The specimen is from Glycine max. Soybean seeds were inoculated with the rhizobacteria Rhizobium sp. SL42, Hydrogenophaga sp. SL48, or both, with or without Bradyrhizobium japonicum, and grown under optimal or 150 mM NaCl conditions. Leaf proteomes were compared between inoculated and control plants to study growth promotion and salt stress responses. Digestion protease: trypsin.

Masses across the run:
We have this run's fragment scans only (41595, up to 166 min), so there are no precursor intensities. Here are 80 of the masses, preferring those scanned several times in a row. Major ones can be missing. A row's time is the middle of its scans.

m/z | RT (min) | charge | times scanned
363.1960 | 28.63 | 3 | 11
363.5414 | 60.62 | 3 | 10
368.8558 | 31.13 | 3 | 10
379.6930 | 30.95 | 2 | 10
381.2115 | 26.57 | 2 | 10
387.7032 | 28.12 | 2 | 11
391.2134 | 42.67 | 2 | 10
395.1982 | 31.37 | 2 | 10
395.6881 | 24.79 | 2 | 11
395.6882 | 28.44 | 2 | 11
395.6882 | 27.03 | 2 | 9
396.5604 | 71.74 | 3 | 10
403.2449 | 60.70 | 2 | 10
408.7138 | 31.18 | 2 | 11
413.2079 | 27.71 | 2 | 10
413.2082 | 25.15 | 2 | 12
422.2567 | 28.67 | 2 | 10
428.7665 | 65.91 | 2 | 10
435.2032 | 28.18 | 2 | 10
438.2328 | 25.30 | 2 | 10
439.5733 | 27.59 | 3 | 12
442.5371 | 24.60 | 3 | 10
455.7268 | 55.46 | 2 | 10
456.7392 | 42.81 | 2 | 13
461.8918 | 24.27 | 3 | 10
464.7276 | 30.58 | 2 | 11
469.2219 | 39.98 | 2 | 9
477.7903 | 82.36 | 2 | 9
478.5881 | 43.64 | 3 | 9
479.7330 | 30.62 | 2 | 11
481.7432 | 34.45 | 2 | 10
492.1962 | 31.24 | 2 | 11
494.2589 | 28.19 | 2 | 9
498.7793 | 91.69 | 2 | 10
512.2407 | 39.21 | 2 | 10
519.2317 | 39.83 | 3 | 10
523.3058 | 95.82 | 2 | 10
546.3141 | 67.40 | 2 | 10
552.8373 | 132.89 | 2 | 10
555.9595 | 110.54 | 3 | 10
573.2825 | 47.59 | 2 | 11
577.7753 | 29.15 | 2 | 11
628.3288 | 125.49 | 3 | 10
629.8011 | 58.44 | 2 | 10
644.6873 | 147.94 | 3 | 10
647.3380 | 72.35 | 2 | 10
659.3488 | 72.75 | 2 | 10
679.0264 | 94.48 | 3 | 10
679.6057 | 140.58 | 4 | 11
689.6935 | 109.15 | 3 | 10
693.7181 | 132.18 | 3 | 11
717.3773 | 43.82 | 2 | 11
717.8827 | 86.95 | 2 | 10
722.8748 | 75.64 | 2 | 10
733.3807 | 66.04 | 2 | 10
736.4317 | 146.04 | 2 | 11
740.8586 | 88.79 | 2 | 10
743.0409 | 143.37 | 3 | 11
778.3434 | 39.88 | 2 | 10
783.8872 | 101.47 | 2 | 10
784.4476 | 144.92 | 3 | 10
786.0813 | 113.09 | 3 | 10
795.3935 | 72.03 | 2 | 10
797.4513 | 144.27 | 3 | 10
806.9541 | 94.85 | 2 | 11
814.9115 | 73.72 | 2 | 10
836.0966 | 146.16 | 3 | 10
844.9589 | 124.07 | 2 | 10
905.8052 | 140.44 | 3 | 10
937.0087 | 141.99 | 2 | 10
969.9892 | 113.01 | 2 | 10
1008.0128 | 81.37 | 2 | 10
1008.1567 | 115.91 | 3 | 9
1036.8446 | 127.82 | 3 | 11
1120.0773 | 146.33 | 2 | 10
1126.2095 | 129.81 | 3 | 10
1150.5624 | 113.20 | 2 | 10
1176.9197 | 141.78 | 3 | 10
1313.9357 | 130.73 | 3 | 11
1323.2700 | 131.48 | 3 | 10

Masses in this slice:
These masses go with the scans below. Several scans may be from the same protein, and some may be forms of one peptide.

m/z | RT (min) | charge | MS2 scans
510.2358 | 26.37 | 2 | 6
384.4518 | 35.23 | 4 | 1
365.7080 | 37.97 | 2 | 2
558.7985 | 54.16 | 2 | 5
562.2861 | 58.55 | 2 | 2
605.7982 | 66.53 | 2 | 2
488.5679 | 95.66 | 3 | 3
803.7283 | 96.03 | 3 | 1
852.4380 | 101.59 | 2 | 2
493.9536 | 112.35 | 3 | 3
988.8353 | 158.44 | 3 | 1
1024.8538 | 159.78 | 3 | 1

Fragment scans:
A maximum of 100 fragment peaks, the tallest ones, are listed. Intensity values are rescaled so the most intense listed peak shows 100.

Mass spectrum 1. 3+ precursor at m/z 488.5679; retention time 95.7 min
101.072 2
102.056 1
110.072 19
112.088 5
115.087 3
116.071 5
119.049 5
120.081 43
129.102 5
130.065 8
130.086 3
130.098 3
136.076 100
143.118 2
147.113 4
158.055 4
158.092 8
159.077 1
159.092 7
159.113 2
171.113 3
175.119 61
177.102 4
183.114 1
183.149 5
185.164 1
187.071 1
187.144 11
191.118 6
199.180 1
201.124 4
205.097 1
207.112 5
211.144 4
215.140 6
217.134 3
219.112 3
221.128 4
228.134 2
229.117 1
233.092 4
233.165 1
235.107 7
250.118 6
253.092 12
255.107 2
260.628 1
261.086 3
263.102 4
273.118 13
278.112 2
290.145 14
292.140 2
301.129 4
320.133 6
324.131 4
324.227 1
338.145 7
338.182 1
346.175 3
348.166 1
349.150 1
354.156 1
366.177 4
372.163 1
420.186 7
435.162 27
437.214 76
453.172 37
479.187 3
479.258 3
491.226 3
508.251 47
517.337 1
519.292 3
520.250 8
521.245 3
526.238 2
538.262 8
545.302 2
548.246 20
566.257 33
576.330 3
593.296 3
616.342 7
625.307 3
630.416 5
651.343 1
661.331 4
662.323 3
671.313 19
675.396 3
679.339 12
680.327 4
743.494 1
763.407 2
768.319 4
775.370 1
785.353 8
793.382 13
Best hit: EAHDILNYAFDR
Posterior probability: 0.99
Source protein: NADP-dependent oxidoreductase domain-containing protein (LOC100817823, I1JB81)
Fragment assignments: a1 at 102.056 | H immonium at 110.072 | R-NH3 immonium at 112.088 | F immonium at 120.081 | Y immonium at 136.076 | y1-NH3 at 158.092 | y1 at 175.119 | internal DI-CO at 201.124 | internal YA-CO at 207.112 | y3²⁺ at 219.112 | internal LN at 228.134 | internal DI at 229.117 | internal YA at 235.107 | internal NY-CO at 250.118 | internal HD at 253.092 | internal FD at 263.102 | y2-NH3 at 273.118 | internal NY at 278.112 | y2 at 290.145 | b3-H2O at 320.133 | internal AHD at 324.131 | b3 at 338.145 | internal NYA at 349.150 | internal HDI at 366.177 | y3-NH3 at 420.186 | b4-H2O at 435.162 | y3 at 437.214 | b4 at 453.172 | internal HDIL at 479.258 | y4-NH3 at 491.226 | y4 at 508.251 | a5 at 538.262 | b5-H2O at 548.246 | b5 at 566.257 | a6 at 651.343 | b6-H2O at 661.331 | y5 at 671.313 | b6 at 679.339 | b7-H2O at 775.370 | y6 at 785.353 | b7 at 793.382

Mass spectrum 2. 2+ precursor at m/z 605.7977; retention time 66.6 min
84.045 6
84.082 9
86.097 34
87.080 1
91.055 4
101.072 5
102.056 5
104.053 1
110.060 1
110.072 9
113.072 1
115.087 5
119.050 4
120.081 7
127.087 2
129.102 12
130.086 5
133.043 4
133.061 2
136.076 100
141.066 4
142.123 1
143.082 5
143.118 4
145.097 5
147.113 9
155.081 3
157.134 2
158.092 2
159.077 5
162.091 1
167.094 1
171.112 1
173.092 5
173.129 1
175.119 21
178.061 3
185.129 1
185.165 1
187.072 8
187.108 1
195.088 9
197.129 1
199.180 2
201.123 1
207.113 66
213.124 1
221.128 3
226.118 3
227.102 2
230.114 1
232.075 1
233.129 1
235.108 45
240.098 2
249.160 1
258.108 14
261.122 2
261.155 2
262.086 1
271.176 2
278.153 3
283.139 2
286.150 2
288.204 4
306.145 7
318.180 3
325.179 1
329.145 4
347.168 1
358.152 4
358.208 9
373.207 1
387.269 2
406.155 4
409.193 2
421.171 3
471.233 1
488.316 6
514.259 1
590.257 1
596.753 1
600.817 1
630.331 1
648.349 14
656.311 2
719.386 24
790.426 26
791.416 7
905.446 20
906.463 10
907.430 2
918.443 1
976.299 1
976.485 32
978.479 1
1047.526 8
Best hit: YAADAAC[Carbamidomethyl]TVLR
Posterior probability: 0.99
Source protein: CCT-theta (LOC100819739, I1MNU1)
Fragment assignments: L/I immonium at 86.097 | internal AA-CO at 115.087 | C(cam) immonium at 133.043 | Y immonium at 136.076 | internal AA at 143.082 | y1-NH3 at 158.092 | internal AD-CO at 159.077 | internal TV-CO at 173.129 | y1 at 175.119 | internal AD at 187.072 | internal TV at 201.123 | a2 at 207.113 | internal AC[Carbamidomethyl] at 232.075 | b2 at 235.108 | internal AAD at 258.108 | internal C[Carbamidomethyl]T at 262.086 | y2-NH3 at 271.176 | a3 at 278.153 | y2 at 288.204 | b3 at 306.145 | internal AADA at 329.145 | y3 at 387.269 | b4 at 421.171 | y4 at 488.316 | y5-H2O at 630.331 | y5 at 648.349 | y6 at 719.386 | y7 at 790.426 | y8 at 905.446 | y9 at 976.485 | y10 at 1047.526

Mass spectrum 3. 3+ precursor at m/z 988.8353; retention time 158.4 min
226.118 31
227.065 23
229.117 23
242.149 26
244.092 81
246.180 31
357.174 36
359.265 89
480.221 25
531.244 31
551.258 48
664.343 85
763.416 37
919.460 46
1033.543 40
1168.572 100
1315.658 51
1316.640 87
Best hit: EVHNAIVSSLQDLATAFSSYEDEVLVK
Posterior probability: 0.90
Source protein: Uncharacterized protein (LOC100778459, K7LM31)
Fragment assignments: b2 at 229.117 | internal LQ at 242.149 | internal QD at 244.092 | y2 at 246.180 | internal LQD at 357.174 | y3 at 359.265 | b4 at 480.221 | b5 at 551.258 | b6 at 664.343 | b7 at 763.416 | b9-H2O at 919.460 | b10-NH3 at 1033.543 | y10 at 1168.572 | y11 at 1315.658

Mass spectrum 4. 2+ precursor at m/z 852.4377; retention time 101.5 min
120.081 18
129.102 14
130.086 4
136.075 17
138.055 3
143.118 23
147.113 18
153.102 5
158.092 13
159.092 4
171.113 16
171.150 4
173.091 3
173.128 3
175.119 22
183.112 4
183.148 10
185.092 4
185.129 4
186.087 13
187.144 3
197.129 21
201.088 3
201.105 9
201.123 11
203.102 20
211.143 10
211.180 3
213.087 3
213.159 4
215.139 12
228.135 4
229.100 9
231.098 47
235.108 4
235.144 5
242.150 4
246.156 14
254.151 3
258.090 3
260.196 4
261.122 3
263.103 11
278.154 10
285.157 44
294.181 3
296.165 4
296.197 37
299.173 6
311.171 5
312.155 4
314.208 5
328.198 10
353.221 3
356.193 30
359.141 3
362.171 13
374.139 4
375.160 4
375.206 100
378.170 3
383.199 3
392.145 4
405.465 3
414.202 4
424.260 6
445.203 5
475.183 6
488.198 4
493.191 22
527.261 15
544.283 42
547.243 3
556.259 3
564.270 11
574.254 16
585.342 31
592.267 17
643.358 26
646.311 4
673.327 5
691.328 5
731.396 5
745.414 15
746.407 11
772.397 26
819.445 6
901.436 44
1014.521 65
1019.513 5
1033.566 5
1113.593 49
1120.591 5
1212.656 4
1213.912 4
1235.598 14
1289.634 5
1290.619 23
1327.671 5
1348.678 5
Best hit: GINALDTAEAYPIPMK
Posterior probability: 0.99
Source protein: NADP-dependent oxidoreductase domain-containing protein (LOC100817823, I1JB81)
Fragment assignments: y1-H2O at 129.102 | y1-NH3 at 130.086 | Y immonium at 136.075 | a2 at 143.118 | y1 at 147.113 | b2-H2O at 153.102 | b2 at 171.113 | y2 at 278.154 | b3 at 285.157 | internal INA at 299.173 | a4 at 328.198 | b4 at 356.193 | y3 at 375.206 | internal NALD at 414.202 | y5 at 585.342 | y7 at 819.445 | y11 at 1235.598 | y12 at 1348.678
Probable second peptide in the scan: TEFDVVIEEVPSNAR [z=2] - y1 at 175.119 | b2 at 231.098 | y2 at 246.156 | b4 at 493.191 | y5 at 544.283 | b6 at 691.328 | y7 at 772.397 | y8 at 901.436 | y9 at 1014.521 | y10 at 1113.593 | y11 at 1212.656

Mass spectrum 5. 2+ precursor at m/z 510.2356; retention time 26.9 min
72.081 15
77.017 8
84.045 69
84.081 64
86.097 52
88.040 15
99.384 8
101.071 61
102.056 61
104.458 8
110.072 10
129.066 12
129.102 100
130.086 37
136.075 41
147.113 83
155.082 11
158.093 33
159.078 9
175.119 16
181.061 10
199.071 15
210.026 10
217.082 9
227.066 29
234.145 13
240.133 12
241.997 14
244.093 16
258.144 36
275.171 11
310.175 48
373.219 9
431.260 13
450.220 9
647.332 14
Best hit: EDQSEGVQK
Posterior probability: 0.85
Source protein: alpha-amylase (LOC100788193, A0A0R0IUQ7)
Fragment assignments: V immonium at 72.081 | E-H2O immonium at 84.045 | K-NH3 immonium at 84.081 | D immonium at 88.040 | Q immonium at 101.071 | a1 at 102.056 | y1-H2O at 129.102 | y1-NH3 at 130.086 | y1 at 147.113 | a2 at 217.082 | b2-H2O at 227.066 | y2-NH3 at 258.144 | y2 at 275.171 | y4 at 431.260 | y6 at 647.332

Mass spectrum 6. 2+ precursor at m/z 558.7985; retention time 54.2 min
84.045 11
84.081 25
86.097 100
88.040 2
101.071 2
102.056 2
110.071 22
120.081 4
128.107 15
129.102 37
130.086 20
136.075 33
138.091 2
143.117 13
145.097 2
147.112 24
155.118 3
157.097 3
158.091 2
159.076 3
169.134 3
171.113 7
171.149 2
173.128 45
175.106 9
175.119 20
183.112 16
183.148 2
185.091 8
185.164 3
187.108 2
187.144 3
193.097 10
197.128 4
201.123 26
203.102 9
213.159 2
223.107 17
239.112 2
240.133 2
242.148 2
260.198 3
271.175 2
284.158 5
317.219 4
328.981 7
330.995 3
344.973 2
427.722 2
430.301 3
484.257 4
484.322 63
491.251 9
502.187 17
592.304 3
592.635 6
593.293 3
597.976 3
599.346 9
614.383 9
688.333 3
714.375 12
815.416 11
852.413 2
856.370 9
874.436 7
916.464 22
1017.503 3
Best hit: VTTTDDPVIR
Posterior probability: 0.99
Source protein: Eukaryotic translation initiation factor 3 subunit D (LOC100799613, I1MEK0)
Fragment assignments: L/I immonium at 86.097 | D immonium at 88.040 | y1-NH3 at 158.091 | internal PV-CO at 169.134 | a2 at 173.128 | internal TT-CO at 175.106 | y1 at 175.119 | b2-H2O at 183.112 | internal TT-H2O at 185.091 | internal VI-CO at 185.164 | internal PV at 197.128 | b2 at 201.123 | internal TT at 203.102 | internal VI at 213.159 | y2-NH3 at 271.175 | b3-H2O at 284.158 | y4 at 484.322 | y5 at 599.346 | y6 at 714.375 | y7 at 815.416 | y8 at 916.464 | y9 at 1017.503

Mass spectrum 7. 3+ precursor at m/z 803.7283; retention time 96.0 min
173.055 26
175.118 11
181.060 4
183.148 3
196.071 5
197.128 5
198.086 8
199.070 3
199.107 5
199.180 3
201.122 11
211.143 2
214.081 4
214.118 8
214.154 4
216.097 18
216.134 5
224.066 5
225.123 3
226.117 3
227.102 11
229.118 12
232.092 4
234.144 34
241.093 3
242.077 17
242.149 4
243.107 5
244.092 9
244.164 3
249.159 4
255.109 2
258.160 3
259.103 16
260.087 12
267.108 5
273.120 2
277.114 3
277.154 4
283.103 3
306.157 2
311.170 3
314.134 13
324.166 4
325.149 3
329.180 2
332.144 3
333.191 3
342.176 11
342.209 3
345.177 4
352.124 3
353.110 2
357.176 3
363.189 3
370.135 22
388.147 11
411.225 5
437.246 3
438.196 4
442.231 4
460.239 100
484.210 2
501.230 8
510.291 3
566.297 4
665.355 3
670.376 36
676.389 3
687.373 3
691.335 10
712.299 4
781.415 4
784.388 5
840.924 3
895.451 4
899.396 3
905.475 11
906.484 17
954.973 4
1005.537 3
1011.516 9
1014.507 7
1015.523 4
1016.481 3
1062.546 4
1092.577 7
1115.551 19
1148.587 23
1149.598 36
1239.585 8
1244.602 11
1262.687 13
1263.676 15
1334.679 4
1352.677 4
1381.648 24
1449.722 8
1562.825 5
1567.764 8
Best hit: DGSQLDLLSVHETSQEPLPESK
Posterior probability: 0.99
Source protein: Eukaryotic translation initiation factor 3 subunit D (LOC100799613, I1MEK0)
Fragment assignments: b2 at 173.055 | internal PL-CO at 183.148 | internal SQ-H2O at 198.086 | internal EP-CO at 199.107 | internal LS at 201.122 | internal PL at 211.143 | internal QL-CO at 214.154 | internal SQ at 216.097 | y2-H2O at 216.134 | internal EP at 227.102 | internal LD at 229.118 | a3 at 232.092 | y2 at 234.144 | b3-H2O at 242.077 | internal QL at 242.149 | internal GSQ-H2O at 255.109 | b3 at 260.087 | internal HE at 267.108 | internal GSQ at 273.120 | internal SVH-H2O at 306.157 | internal SQL-H2O at 311.170 | internal PES at 314.134 | internal SVH at 324.166 | internal SQL at 329.180 | y3-H2O at 345.177 | internal QLD at 357.176 | y3 at 363.189 | b4-H2O at 370.135 | b4 at 388.147 | internal LSVH at 437.246 | y4-H2O at 442.231 | y4 at 460.239 | b5-NH3 at 484.210 | b5 at 501.230 | y6 at 670.376 | y12²⁺ at 691.335 | y7-H2O at 781.415 | y14²⁺ at 784.388 | y15²⁺ at 840.924 | y17²⁺ at 954.973 | y18²⁺ at 1011.516 | y9 at 1014.507 | y10 at 1115.551 | y11 at 1244.602 | y12 at 1381.648 | y14 at 1567.764

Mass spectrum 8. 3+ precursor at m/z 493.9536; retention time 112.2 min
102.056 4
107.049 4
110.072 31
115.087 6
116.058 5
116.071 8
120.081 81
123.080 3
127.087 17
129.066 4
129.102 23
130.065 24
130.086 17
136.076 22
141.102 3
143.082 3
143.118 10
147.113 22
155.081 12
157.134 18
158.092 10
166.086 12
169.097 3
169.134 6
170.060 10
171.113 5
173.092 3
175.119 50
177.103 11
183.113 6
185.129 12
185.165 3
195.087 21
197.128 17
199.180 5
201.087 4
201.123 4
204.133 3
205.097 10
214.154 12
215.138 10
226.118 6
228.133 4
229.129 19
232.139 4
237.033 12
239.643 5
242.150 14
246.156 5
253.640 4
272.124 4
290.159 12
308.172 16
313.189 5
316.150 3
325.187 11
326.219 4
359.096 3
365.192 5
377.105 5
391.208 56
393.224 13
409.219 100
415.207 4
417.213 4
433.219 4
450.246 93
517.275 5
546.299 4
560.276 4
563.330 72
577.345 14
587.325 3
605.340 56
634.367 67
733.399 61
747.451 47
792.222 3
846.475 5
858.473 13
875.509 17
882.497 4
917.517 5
Best hit: HGLTPVQLALGFAR
Posterior probability: 0.99
Source protein: NADP-dependent oxidoreductase domain-containing protein (LOC100817823, I1JB81)
Fragment assignments: H immonium at 110.072 | F immonium at 120.081 | internal GL-CO at 143.118 | internal LA-CO at 157.134 | y1-NH3 at 158.092 | internal PV-CO at 169.134 | internal GL at 171.113 | y1 at 175.119 | internal GF-CO at 177.103 | internal LA at 185.129 | b2 at 195.087 | internal PV at 197.128 | internal GF at 205.097 | internal QL-CO at 214.154 | internal LT at 215.138 | internal VQ at 228.133 | y2-NH3 at 229.129 | internal QL at 242.150 | y2 at 246.156 | b5²⁺ at 253.640 | b3-H2O at 290.159 | b3 at 308.172 | internal QLA at 313.189 | internal PVQ at 325.187 | b4-H2O at 391.208 | y3 at 393.224 | b4 at 409.219 | y4-NH3 at 433.219 | y4 at 450.246 | y5-NH3 at 546.299 | y5 at 563.330 | a6 at 577.345 | b6-H2O at 587.325 | b6 at 605.340 | y6 at 634.367 | b7 at 733.399 | y7 at 747.451 | b8 at 846.475 | y8 at 875.509 | b9 at 917.517

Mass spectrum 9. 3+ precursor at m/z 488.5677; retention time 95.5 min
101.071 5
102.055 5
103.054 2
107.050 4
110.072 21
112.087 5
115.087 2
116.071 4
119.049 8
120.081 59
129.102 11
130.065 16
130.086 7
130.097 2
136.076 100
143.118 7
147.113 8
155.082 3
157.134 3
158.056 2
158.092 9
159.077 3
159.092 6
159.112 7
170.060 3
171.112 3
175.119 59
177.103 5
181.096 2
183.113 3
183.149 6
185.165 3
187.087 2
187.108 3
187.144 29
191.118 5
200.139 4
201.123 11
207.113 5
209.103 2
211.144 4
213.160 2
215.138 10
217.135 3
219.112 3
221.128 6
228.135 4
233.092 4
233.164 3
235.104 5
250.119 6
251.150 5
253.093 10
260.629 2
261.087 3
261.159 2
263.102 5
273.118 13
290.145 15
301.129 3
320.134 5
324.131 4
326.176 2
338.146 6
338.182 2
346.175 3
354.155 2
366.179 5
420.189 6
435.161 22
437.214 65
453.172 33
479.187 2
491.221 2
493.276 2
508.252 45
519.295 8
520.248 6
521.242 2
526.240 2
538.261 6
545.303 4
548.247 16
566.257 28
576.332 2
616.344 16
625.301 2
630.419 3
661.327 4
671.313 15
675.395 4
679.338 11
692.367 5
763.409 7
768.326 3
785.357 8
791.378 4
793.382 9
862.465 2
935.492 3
The same precursor as scan 1 and at about the same time. Shared peaks include that scan's b7, y1, y2, y3, y3²⁺, y4, y5 and y6.
Best hit: EAHDILNYAFDR
Posterior probability: 0.99
Source protein: NADP-dependent oxidoreductase domain-containing protein (LOC100817823, I1JB81)
Fragment assignments: a1 at 102.055 | H immonium at 110.072 | R-NH3 immonium at 112.087 | F immonium at 120.081 | Y immonium at 136.076 | y1-NH3 at 158.092 | y1 at 175.119 | internal LN-CO at 200.139 | internal AH at 209.103 | y3²⁺ at 219.112 | internal LN at 228.135 | internal HD at 253.093 | internal FD at 263.102 | y2-NH3 at 273.118 | y2 at 290.145 | b3-H2O at 320.134 | internal AHD at 324.131 | b3 at 338.146 | internal HDI at 366.179 | y3-NH3 at 420.189 | b4-H2O at 435.161 | y3 at 437.214 | b4 at 453.172 | y4-NH3 at 491.221 | y4 at 508.252 | a5 at 538.261 | b5-H2O at 548.247 | b5 at 566.257 | b6-H2O at 661.327 | y5 at 671.313 | b6 at 679.338 | y6-NH3 at 768.326 | y6 at 785.357 | b7 at 793.382

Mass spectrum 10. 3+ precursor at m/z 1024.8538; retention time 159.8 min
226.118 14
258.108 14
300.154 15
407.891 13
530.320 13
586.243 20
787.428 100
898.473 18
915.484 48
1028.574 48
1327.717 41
Best hit: AQQEEIGDGANLTISFAGELLQGAEELIR
Posterior probability: 0.60
Source protein: CCT-theta (LOC100819739, I1MNU1), if the peptide is right
Fragment assignments: internal QE at 258.108 | internal EIG at 300.154 | y4 at 530.320 | b5 at 586.243 | y7 at 787.428 | y8 at 915.484 | y9 at 1028.574 | y12 at 1327.717

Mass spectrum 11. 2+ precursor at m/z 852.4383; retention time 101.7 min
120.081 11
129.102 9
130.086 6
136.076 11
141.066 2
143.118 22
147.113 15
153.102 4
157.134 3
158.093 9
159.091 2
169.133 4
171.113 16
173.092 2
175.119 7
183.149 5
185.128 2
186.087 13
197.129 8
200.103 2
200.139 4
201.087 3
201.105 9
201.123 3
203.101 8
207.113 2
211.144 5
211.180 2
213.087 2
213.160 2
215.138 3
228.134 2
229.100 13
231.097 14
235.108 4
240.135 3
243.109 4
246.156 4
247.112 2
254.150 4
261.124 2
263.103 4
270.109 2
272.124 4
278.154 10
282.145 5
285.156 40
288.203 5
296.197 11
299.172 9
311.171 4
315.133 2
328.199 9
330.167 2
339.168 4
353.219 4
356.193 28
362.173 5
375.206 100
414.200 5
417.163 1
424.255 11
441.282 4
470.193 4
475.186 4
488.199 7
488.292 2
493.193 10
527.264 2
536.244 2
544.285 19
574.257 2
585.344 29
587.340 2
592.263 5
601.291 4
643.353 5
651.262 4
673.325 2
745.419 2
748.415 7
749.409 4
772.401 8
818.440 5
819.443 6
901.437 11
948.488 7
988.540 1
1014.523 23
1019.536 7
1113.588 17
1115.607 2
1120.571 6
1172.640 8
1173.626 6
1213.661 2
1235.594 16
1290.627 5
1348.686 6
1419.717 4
Same precursor as scan 4 and at about the same time. Recurring here: scan 4's b4, y1, y2, y3, y5, y7, y11 and y12.
Best hit: GINALDTAEAYPIPMK
Posterior probability: 0.99
Source protein: NADP-dependent oxidoreductase domain-containing protein (LOC100817823, I1JB81)
Fragment assignments: y1-H2O at 129.102 | y1-NH3 at 130.086 | Y immonium at 136.076 | a2 at 143.118 | y1 at 147.113 | b2-H2O at 153.102 | internal AL-CO at 157.134 | internal NA-CO at 158.093 | b2 at 171.113 | internal TA at 173.092 | internal PI-CO at 183.149 | internal AL at 185.128 | internal NA at 186.087 | internal IN-CO at 200.139 | internal AE at 201.087 | internal PM-CO at 201.105 | internal AY-CO at 207.113 | internal PI at 211.144 | internal IN at 228.134 | internal PM at 229.100 | internal AY at 235.108 | y2-NH3 at 261.124 | internal AEA at 272.124 | y2 at 278.154 | b3 at 285.156 | internal INA at 299.172 | a4 at 328.199 | internal LDT at 330.167 | b4-NH3 at 339.168 | b4 at 356.193 | y3 at 375.206 | internal NALD at 414.200 | internal DTAE at 417.163 | y4 at 488.292 | y5 at 585.344 | y6 at 748.415 | y7 at 819.443 | y8 at 948.488 | y10 at 1120.571 | y11 at 1235.594 | y12 at 1348.686 | y13 at 1419.717
Probable second peptide in the scan: TEFDVVIEEVPSNAR [z=2] - y1 at 175.119 | b2 at 231.097 | y2 at 246.156 | b4 at 493.193 | y5 at 544.285 | b5 at 592.263 | y6 at 643.353 | y7 at 772.401 | y8 at 901.437 | y9 at 1014.523 | y10 at 1113.588

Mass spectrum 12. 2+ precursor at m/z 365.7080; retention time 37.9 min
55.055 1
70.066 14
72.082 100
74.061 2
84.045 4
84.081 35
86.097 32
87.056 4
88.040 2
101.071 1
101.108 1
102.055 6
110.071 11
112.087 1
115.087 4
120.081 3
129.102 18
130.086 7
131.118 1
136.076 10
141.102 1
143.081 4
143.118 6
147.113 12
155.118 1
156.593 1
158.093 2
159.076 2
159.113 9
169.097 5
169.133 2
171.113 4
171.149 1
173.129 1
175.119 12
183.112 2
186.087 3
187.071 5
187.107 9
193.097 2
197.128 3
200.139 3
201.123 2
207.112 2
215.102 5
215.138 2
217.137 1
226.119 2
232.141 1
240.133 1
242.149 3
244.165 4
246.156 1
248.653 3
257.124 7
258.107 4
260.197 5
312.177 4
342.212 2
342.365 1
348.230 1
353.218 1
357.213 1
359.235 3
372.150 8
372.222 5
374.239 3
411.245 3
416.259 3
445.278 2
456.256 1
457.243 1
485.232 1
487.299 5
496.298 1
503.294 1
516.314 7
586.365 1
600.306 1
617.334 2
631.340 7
Best hit: VDAANIK
Posterior probability: 0.99
Source protein: NADP-dependent oxidoreductase domain-containing protein (LOC100817823, I1JB81)
Fragment assignments: V immonium at 72.082 | K-NH3 immonium at 84.081 | L/I immonium at 86.097 | N immonium at 87.056 | D immonium at 88.040 | K immonium at 101.108 | internal AA-CO at 115.087 | y1-H2O at 129.102 | y1-NH3 at 130.086 | internal AA at 143.081 | y1 at 147.113 | internal AN-CO at 158.093 | internal DA-CO at 159.076 | internal AN at 186.087 | internal DA at 187.071 | a2 at 187.107 | b2 at 215.102 | internal AAN at 257.124 | internal DAA at 258.107 | y2 at 260.197 | y3-NH3 at 357.213 | internal DAAN at 372.150 | y3 at 374.239 | y4 at 445.278 | y5 at 516.314 | y6 at 631.340

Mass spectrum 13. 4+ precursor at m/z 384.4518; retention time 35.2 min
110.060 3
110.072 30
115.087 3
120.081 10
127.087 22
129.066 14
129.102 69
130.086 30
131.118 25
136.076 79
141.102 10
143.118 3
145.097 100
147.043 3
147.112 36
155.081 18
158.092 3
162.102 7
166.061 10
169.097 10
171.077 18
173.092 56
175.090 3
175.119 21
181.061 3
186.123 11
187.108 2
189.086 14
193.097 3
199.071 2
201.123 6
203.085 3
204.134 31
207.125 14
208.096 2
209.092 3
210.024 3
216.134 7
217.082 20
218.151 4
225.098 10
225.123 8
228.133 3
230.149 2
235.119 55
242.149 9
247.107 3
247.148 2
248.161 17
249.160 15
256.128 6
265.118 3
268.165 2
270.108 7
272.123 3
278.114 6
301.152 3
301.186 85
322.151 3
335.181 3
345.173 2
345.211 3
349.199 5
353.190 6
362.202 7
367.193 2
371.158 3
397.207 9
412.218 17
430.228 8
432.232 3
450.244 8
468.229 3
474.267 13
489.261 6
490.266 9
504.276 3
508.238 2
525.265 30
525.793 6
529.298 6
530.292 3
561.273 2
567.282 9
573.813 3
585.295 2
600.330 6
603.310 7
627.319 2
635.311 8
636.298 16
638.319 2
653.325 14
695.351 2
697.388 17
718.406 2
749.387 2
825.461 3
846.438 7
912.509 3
Best hit: TATDPHSKPAVEPGK
Posterior probability: 0.99
Source protein: RIN4 pathogenic type III effector avirulence factor Avr cleavage site domain-containing protein (LOC100305826, C6SWS8)
Fragment assignments: H immonium at 110.072 | y1-H2O at 129.102 | y1-NH3 at 130.086 | a2 at 145.097 | y1 at 147.112 | b2-H2O at 155.081 | b2 at 173.092 | y2-H2O at 186.123 | y2-NH3 at 187.108 | y2 at 204.134 | b3-H2O at 256.128 | internal PAV at 268.165 | y3 at 301.186 | internal PHS at 322.151 | internal HSK-H2O at 335.181 | y7²⁺ at 349.199 | internal HSK at 353.190 | b4-H2O at 371.158 | internal PAVE at 397.207 | y4-H2O at 412.218 | y4 at 430.228 | internal PHSK at 450.244 | b9²⁺ at 468.229 | y5 at 529.298 | y11²⁺ at 573.813 | y6 at 600.330 | y7 at 697.388 | y9 at 912.509

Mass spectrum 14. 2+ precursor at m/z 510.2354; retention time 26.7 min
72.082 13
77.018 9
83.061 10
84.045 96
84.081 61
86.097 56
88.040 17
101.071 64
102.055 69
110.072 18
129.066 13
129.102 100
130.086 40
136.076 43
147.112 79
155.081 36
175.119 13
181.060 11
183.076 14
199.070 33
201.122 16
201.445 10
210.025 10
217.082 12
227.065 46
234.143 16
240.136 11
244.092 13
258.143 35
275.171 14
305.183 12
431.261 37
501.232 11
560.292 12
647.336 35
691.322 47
Same precursor as scan 5 and at about the same time. Shared peaks include scan 5's y1, y2, y4 and y6.
Best hit: EDQSEGVQK
Posterior probability: 0.90
Source protein: alpha-amylase (LOC100788193, A0A0R0IUQ7)
Fragment assignments: V immonium at 72.082 | E-H2O immonium at 84.045 | K-NH3 immonium at 84.081 | D immonium at 88.040 | Q immonium at 101.071 | a1 at 102.055 | y1-H2O at 129.102 | y1-NH3 at 130.086 | y1 at 147.112 | a2 at 217.082 | b2-H2O at 227.065 | y2-NH3 at 258.143 | y2 at 275.171 | y4 at 431.261 | p-H2O²⁺ at 501.232 | y6 at 647.336

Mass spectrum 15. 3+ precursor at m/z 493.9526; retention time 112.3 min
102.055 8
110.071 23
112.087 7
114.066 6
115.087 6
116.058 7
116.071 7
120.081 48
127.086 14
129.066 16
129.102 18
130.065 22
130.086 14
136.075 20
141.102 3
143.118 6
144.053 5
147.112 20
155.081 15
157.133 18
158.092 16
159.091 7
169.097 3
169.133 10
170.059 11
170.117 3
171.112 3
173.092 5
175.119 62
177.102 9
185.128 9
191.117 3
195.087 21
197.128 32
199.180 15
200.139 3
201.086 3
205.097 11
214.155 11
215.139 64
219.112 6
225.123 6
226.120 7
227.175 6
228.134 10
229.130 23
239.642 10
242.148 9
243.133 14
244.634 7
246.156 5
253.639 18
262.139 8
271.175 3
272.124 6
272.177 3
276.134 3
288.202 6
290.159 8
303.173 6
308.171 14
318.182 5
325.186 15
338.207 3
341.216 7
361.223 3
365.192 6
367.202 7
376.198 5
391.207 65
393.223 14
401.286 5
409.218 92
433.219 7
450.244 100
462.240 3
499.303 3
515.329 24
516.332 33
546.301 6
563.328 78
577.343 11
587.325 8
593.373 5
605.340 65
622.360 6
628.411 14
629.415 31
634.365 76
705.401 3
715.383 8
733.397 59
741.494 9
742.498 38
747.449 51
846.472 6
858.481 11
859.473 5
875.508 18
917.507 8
Same precursor as scan 8 and at about the same time. Shared peaks include that scan's y1, y2, y3, y4, y5, y6, y7 and y8.
Best hit: HGLTPVQLALGFAR
Posterior probability: 0.99
Source protein: NADP-dependent oxidoreductase domain-containing protein (LOC100817823, I1JB81)
Fragment assignments: H immonium at 110.071 | R-NH3 immonium at 112.087 | F immonium at 120.081 | internal GL-CO at 143.118 | internal LA-CO at 157.133 | y1-NH3 at 158.092 | internal PV-CO at 169.133 | internal GL at 171.112 | y1 at 175.119 | internal GF-CO at 177.102 | internal LA at 185.128 | internal FA-CO at 191.117 | b2 at 195.087 | internal PV at 197.128 | internal VQ-CO at 200.139 | internal GF at 205.097 | internal QL-CO at 214.155 | internal LT at 215.139 | internal FA at 219.112 | internal VQ at 228.134 | y2-NH3 at 229.130 | internal QL at 242.148 | b5-H2O²⁺ at 244.634 | y2 at 246.156 | b5²⁺ at 253.639 | internal GFA at 276.134 | b3-H2O at 290.159 | b6²⁺ at 303.173 | b3 at 308.171 | internal LGF at 318.182 | internal PVQ at 325.186 | internal VQL at 341.216 | b7²⁺ at 367.202 | y3-NH3 at 376.198 | b4-H2O at 391.207 | y3 at 393.223 | b4 at 409.218 | y4-NH3 at 433.219 | y4 at 450.244 | y5-NH3 at 546.301 | y5 at 563.328 | a6 at 577.343 | b6-H2O at 587.325 | b6 at 605.340 | y6 at 634.365 | a7 at 705.401 | b7-H2O at 715.383 | b7 at 733.397 | y7 at 747.449 | y8-NH3 at 858.481 | y8 at 875.508

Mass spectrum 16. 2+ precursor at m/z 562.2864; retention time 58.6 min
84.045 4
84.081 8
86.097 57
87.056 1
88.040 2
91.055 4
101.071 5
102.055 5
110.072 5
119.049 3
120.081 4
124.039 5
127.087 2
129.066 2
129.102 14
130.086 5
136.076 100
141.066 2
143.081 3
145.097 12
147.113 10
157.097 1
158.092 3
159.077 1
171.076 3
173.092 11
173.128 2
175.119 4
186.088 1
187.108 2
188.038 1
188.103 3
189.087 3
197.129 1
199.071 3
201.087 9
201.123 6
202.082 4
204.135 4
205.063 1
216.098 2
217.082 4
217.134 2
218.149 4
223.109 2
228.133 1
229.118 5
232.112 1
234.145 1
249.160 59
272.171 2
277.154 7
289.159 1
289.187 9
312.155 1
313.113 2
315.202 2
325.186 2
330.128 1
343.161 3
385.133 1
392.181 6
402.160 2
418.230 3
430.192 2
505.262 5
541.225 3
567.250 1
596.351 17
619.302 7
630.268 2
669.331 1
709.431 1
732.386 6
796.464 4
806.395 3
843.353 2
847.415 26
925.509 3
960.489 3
Best hit: YIDINSEAAK
Posterior probability: 0.99
Source protein: NADP-dependent oxidoreductase domain-containing protein (LOC100817823, I1JB81)
Fragment assignments: E-H2O immonium at 84.045 | K-NH3 immonium at 84.081 | L/I immonium at 86.097 | N immonium at 87.056 | D immonium at 88.040 | E immonium at 102.055 | y1-H2O at 129.102 | y1-NH3 at 130.086 | Y immonium at 136.076 | internal AA at 143.081 | y1 at 147.113 | internal EA-CO at 173.092 | internal SE-CO at 189.087 | internal SE-H2O at 199.071 | internal EA at 201.087 | y2-NH3 at 201.123 | internal NS at 202.082 | internal SE at 217.082 | y2 at 218.149 | internal IN at 228.133 | internal ID at 229.118 | a2 at 249.160 | b2 at 277.154 | y3 at 289.187 | internal DIN at 343.161 | b3 at 392.181 | internal NSEA at 402.160 | y4 at 418.230 | internal DINS at 430.192 | b4 at 505.262 | b5 at 619.302 | y7 at 732.386 | y8 at 847.415 | y9 at 960.489

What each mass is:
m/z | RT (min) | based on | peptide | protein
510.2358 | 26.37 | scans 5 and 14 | EDQSEGVQK | alpha-amylase (A0A0R0IUQ7)
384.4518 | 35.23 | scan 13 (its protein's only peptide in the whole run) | TATDPHSKPAVEPGK | RIN4 pathogenic type III effector avirulence factor Avr cleavage site domain-containing protein (C6SWS8) (rests on one peptide)
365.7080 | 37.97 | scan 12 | VDAANIK | NADP-dependent oxidoreductase domain-containing protein (I1JB81)
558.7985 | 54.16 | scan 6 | VTTTDDPVIR | Eukaryotic translation initiation factor 3 subunit D (I1MEK0)
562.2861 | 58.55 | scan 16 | YIDINSEAAK | NADP-dependent oxidoreductase domain-containing protein (I1JB81)
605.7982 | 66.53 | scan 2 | YAADAAC[Carbamidomethyl]TVLR | CCT-theta (I1MNU1)
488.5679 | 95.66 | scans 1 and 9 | EAHDILNYAFDR | NADP-dependent oxidoreductase domain-containing protein (I1JB81)
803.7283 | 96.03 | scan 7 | DGSQLDLLSVHETSQEPLPESK | Eukaryotic translation initiation factor 3 subunit D (I1MEK0)
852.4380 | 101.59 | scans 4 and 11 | GINALDTAEAYPIPMK | NADP-dependent oxidoreductase domain-containing protein (I1JB81)
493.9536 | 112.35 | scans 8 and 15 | HGLTPVQLALGFAR | NADP-dependent oxidoreductase domain-containing protein (I1JB81)
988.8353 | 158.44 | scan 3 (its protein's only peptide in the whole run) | EVHNAIVSSLQDLATAFSSYEDEVLVK | Uncharacterized protein (K7LM31) (rests on one peptide)
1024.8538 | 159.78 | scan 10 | AQQEEIGDGANLTISFAGELLQGAEELIR (uncertain) | CCT-theta (I1MNU1), if the peptide is right

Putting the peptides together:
- Scans 1, 4, 8, 9, 11, 12, 15 and 16: 5 peptides of NADP-dependent oxidoreductase domain-containing protein (LOC100817823, I1JB81). These scans cover residues 95-122, 170-176, 313-322 and 355-368 of its 421 residues.
- Scans 6 and 7: 2 peptides of Eukaryotic translation initiation factor 3 subunit D (LOC100799613, I1MEK0). These scans cover residues 226-235 and 282-303 of its 565 residues.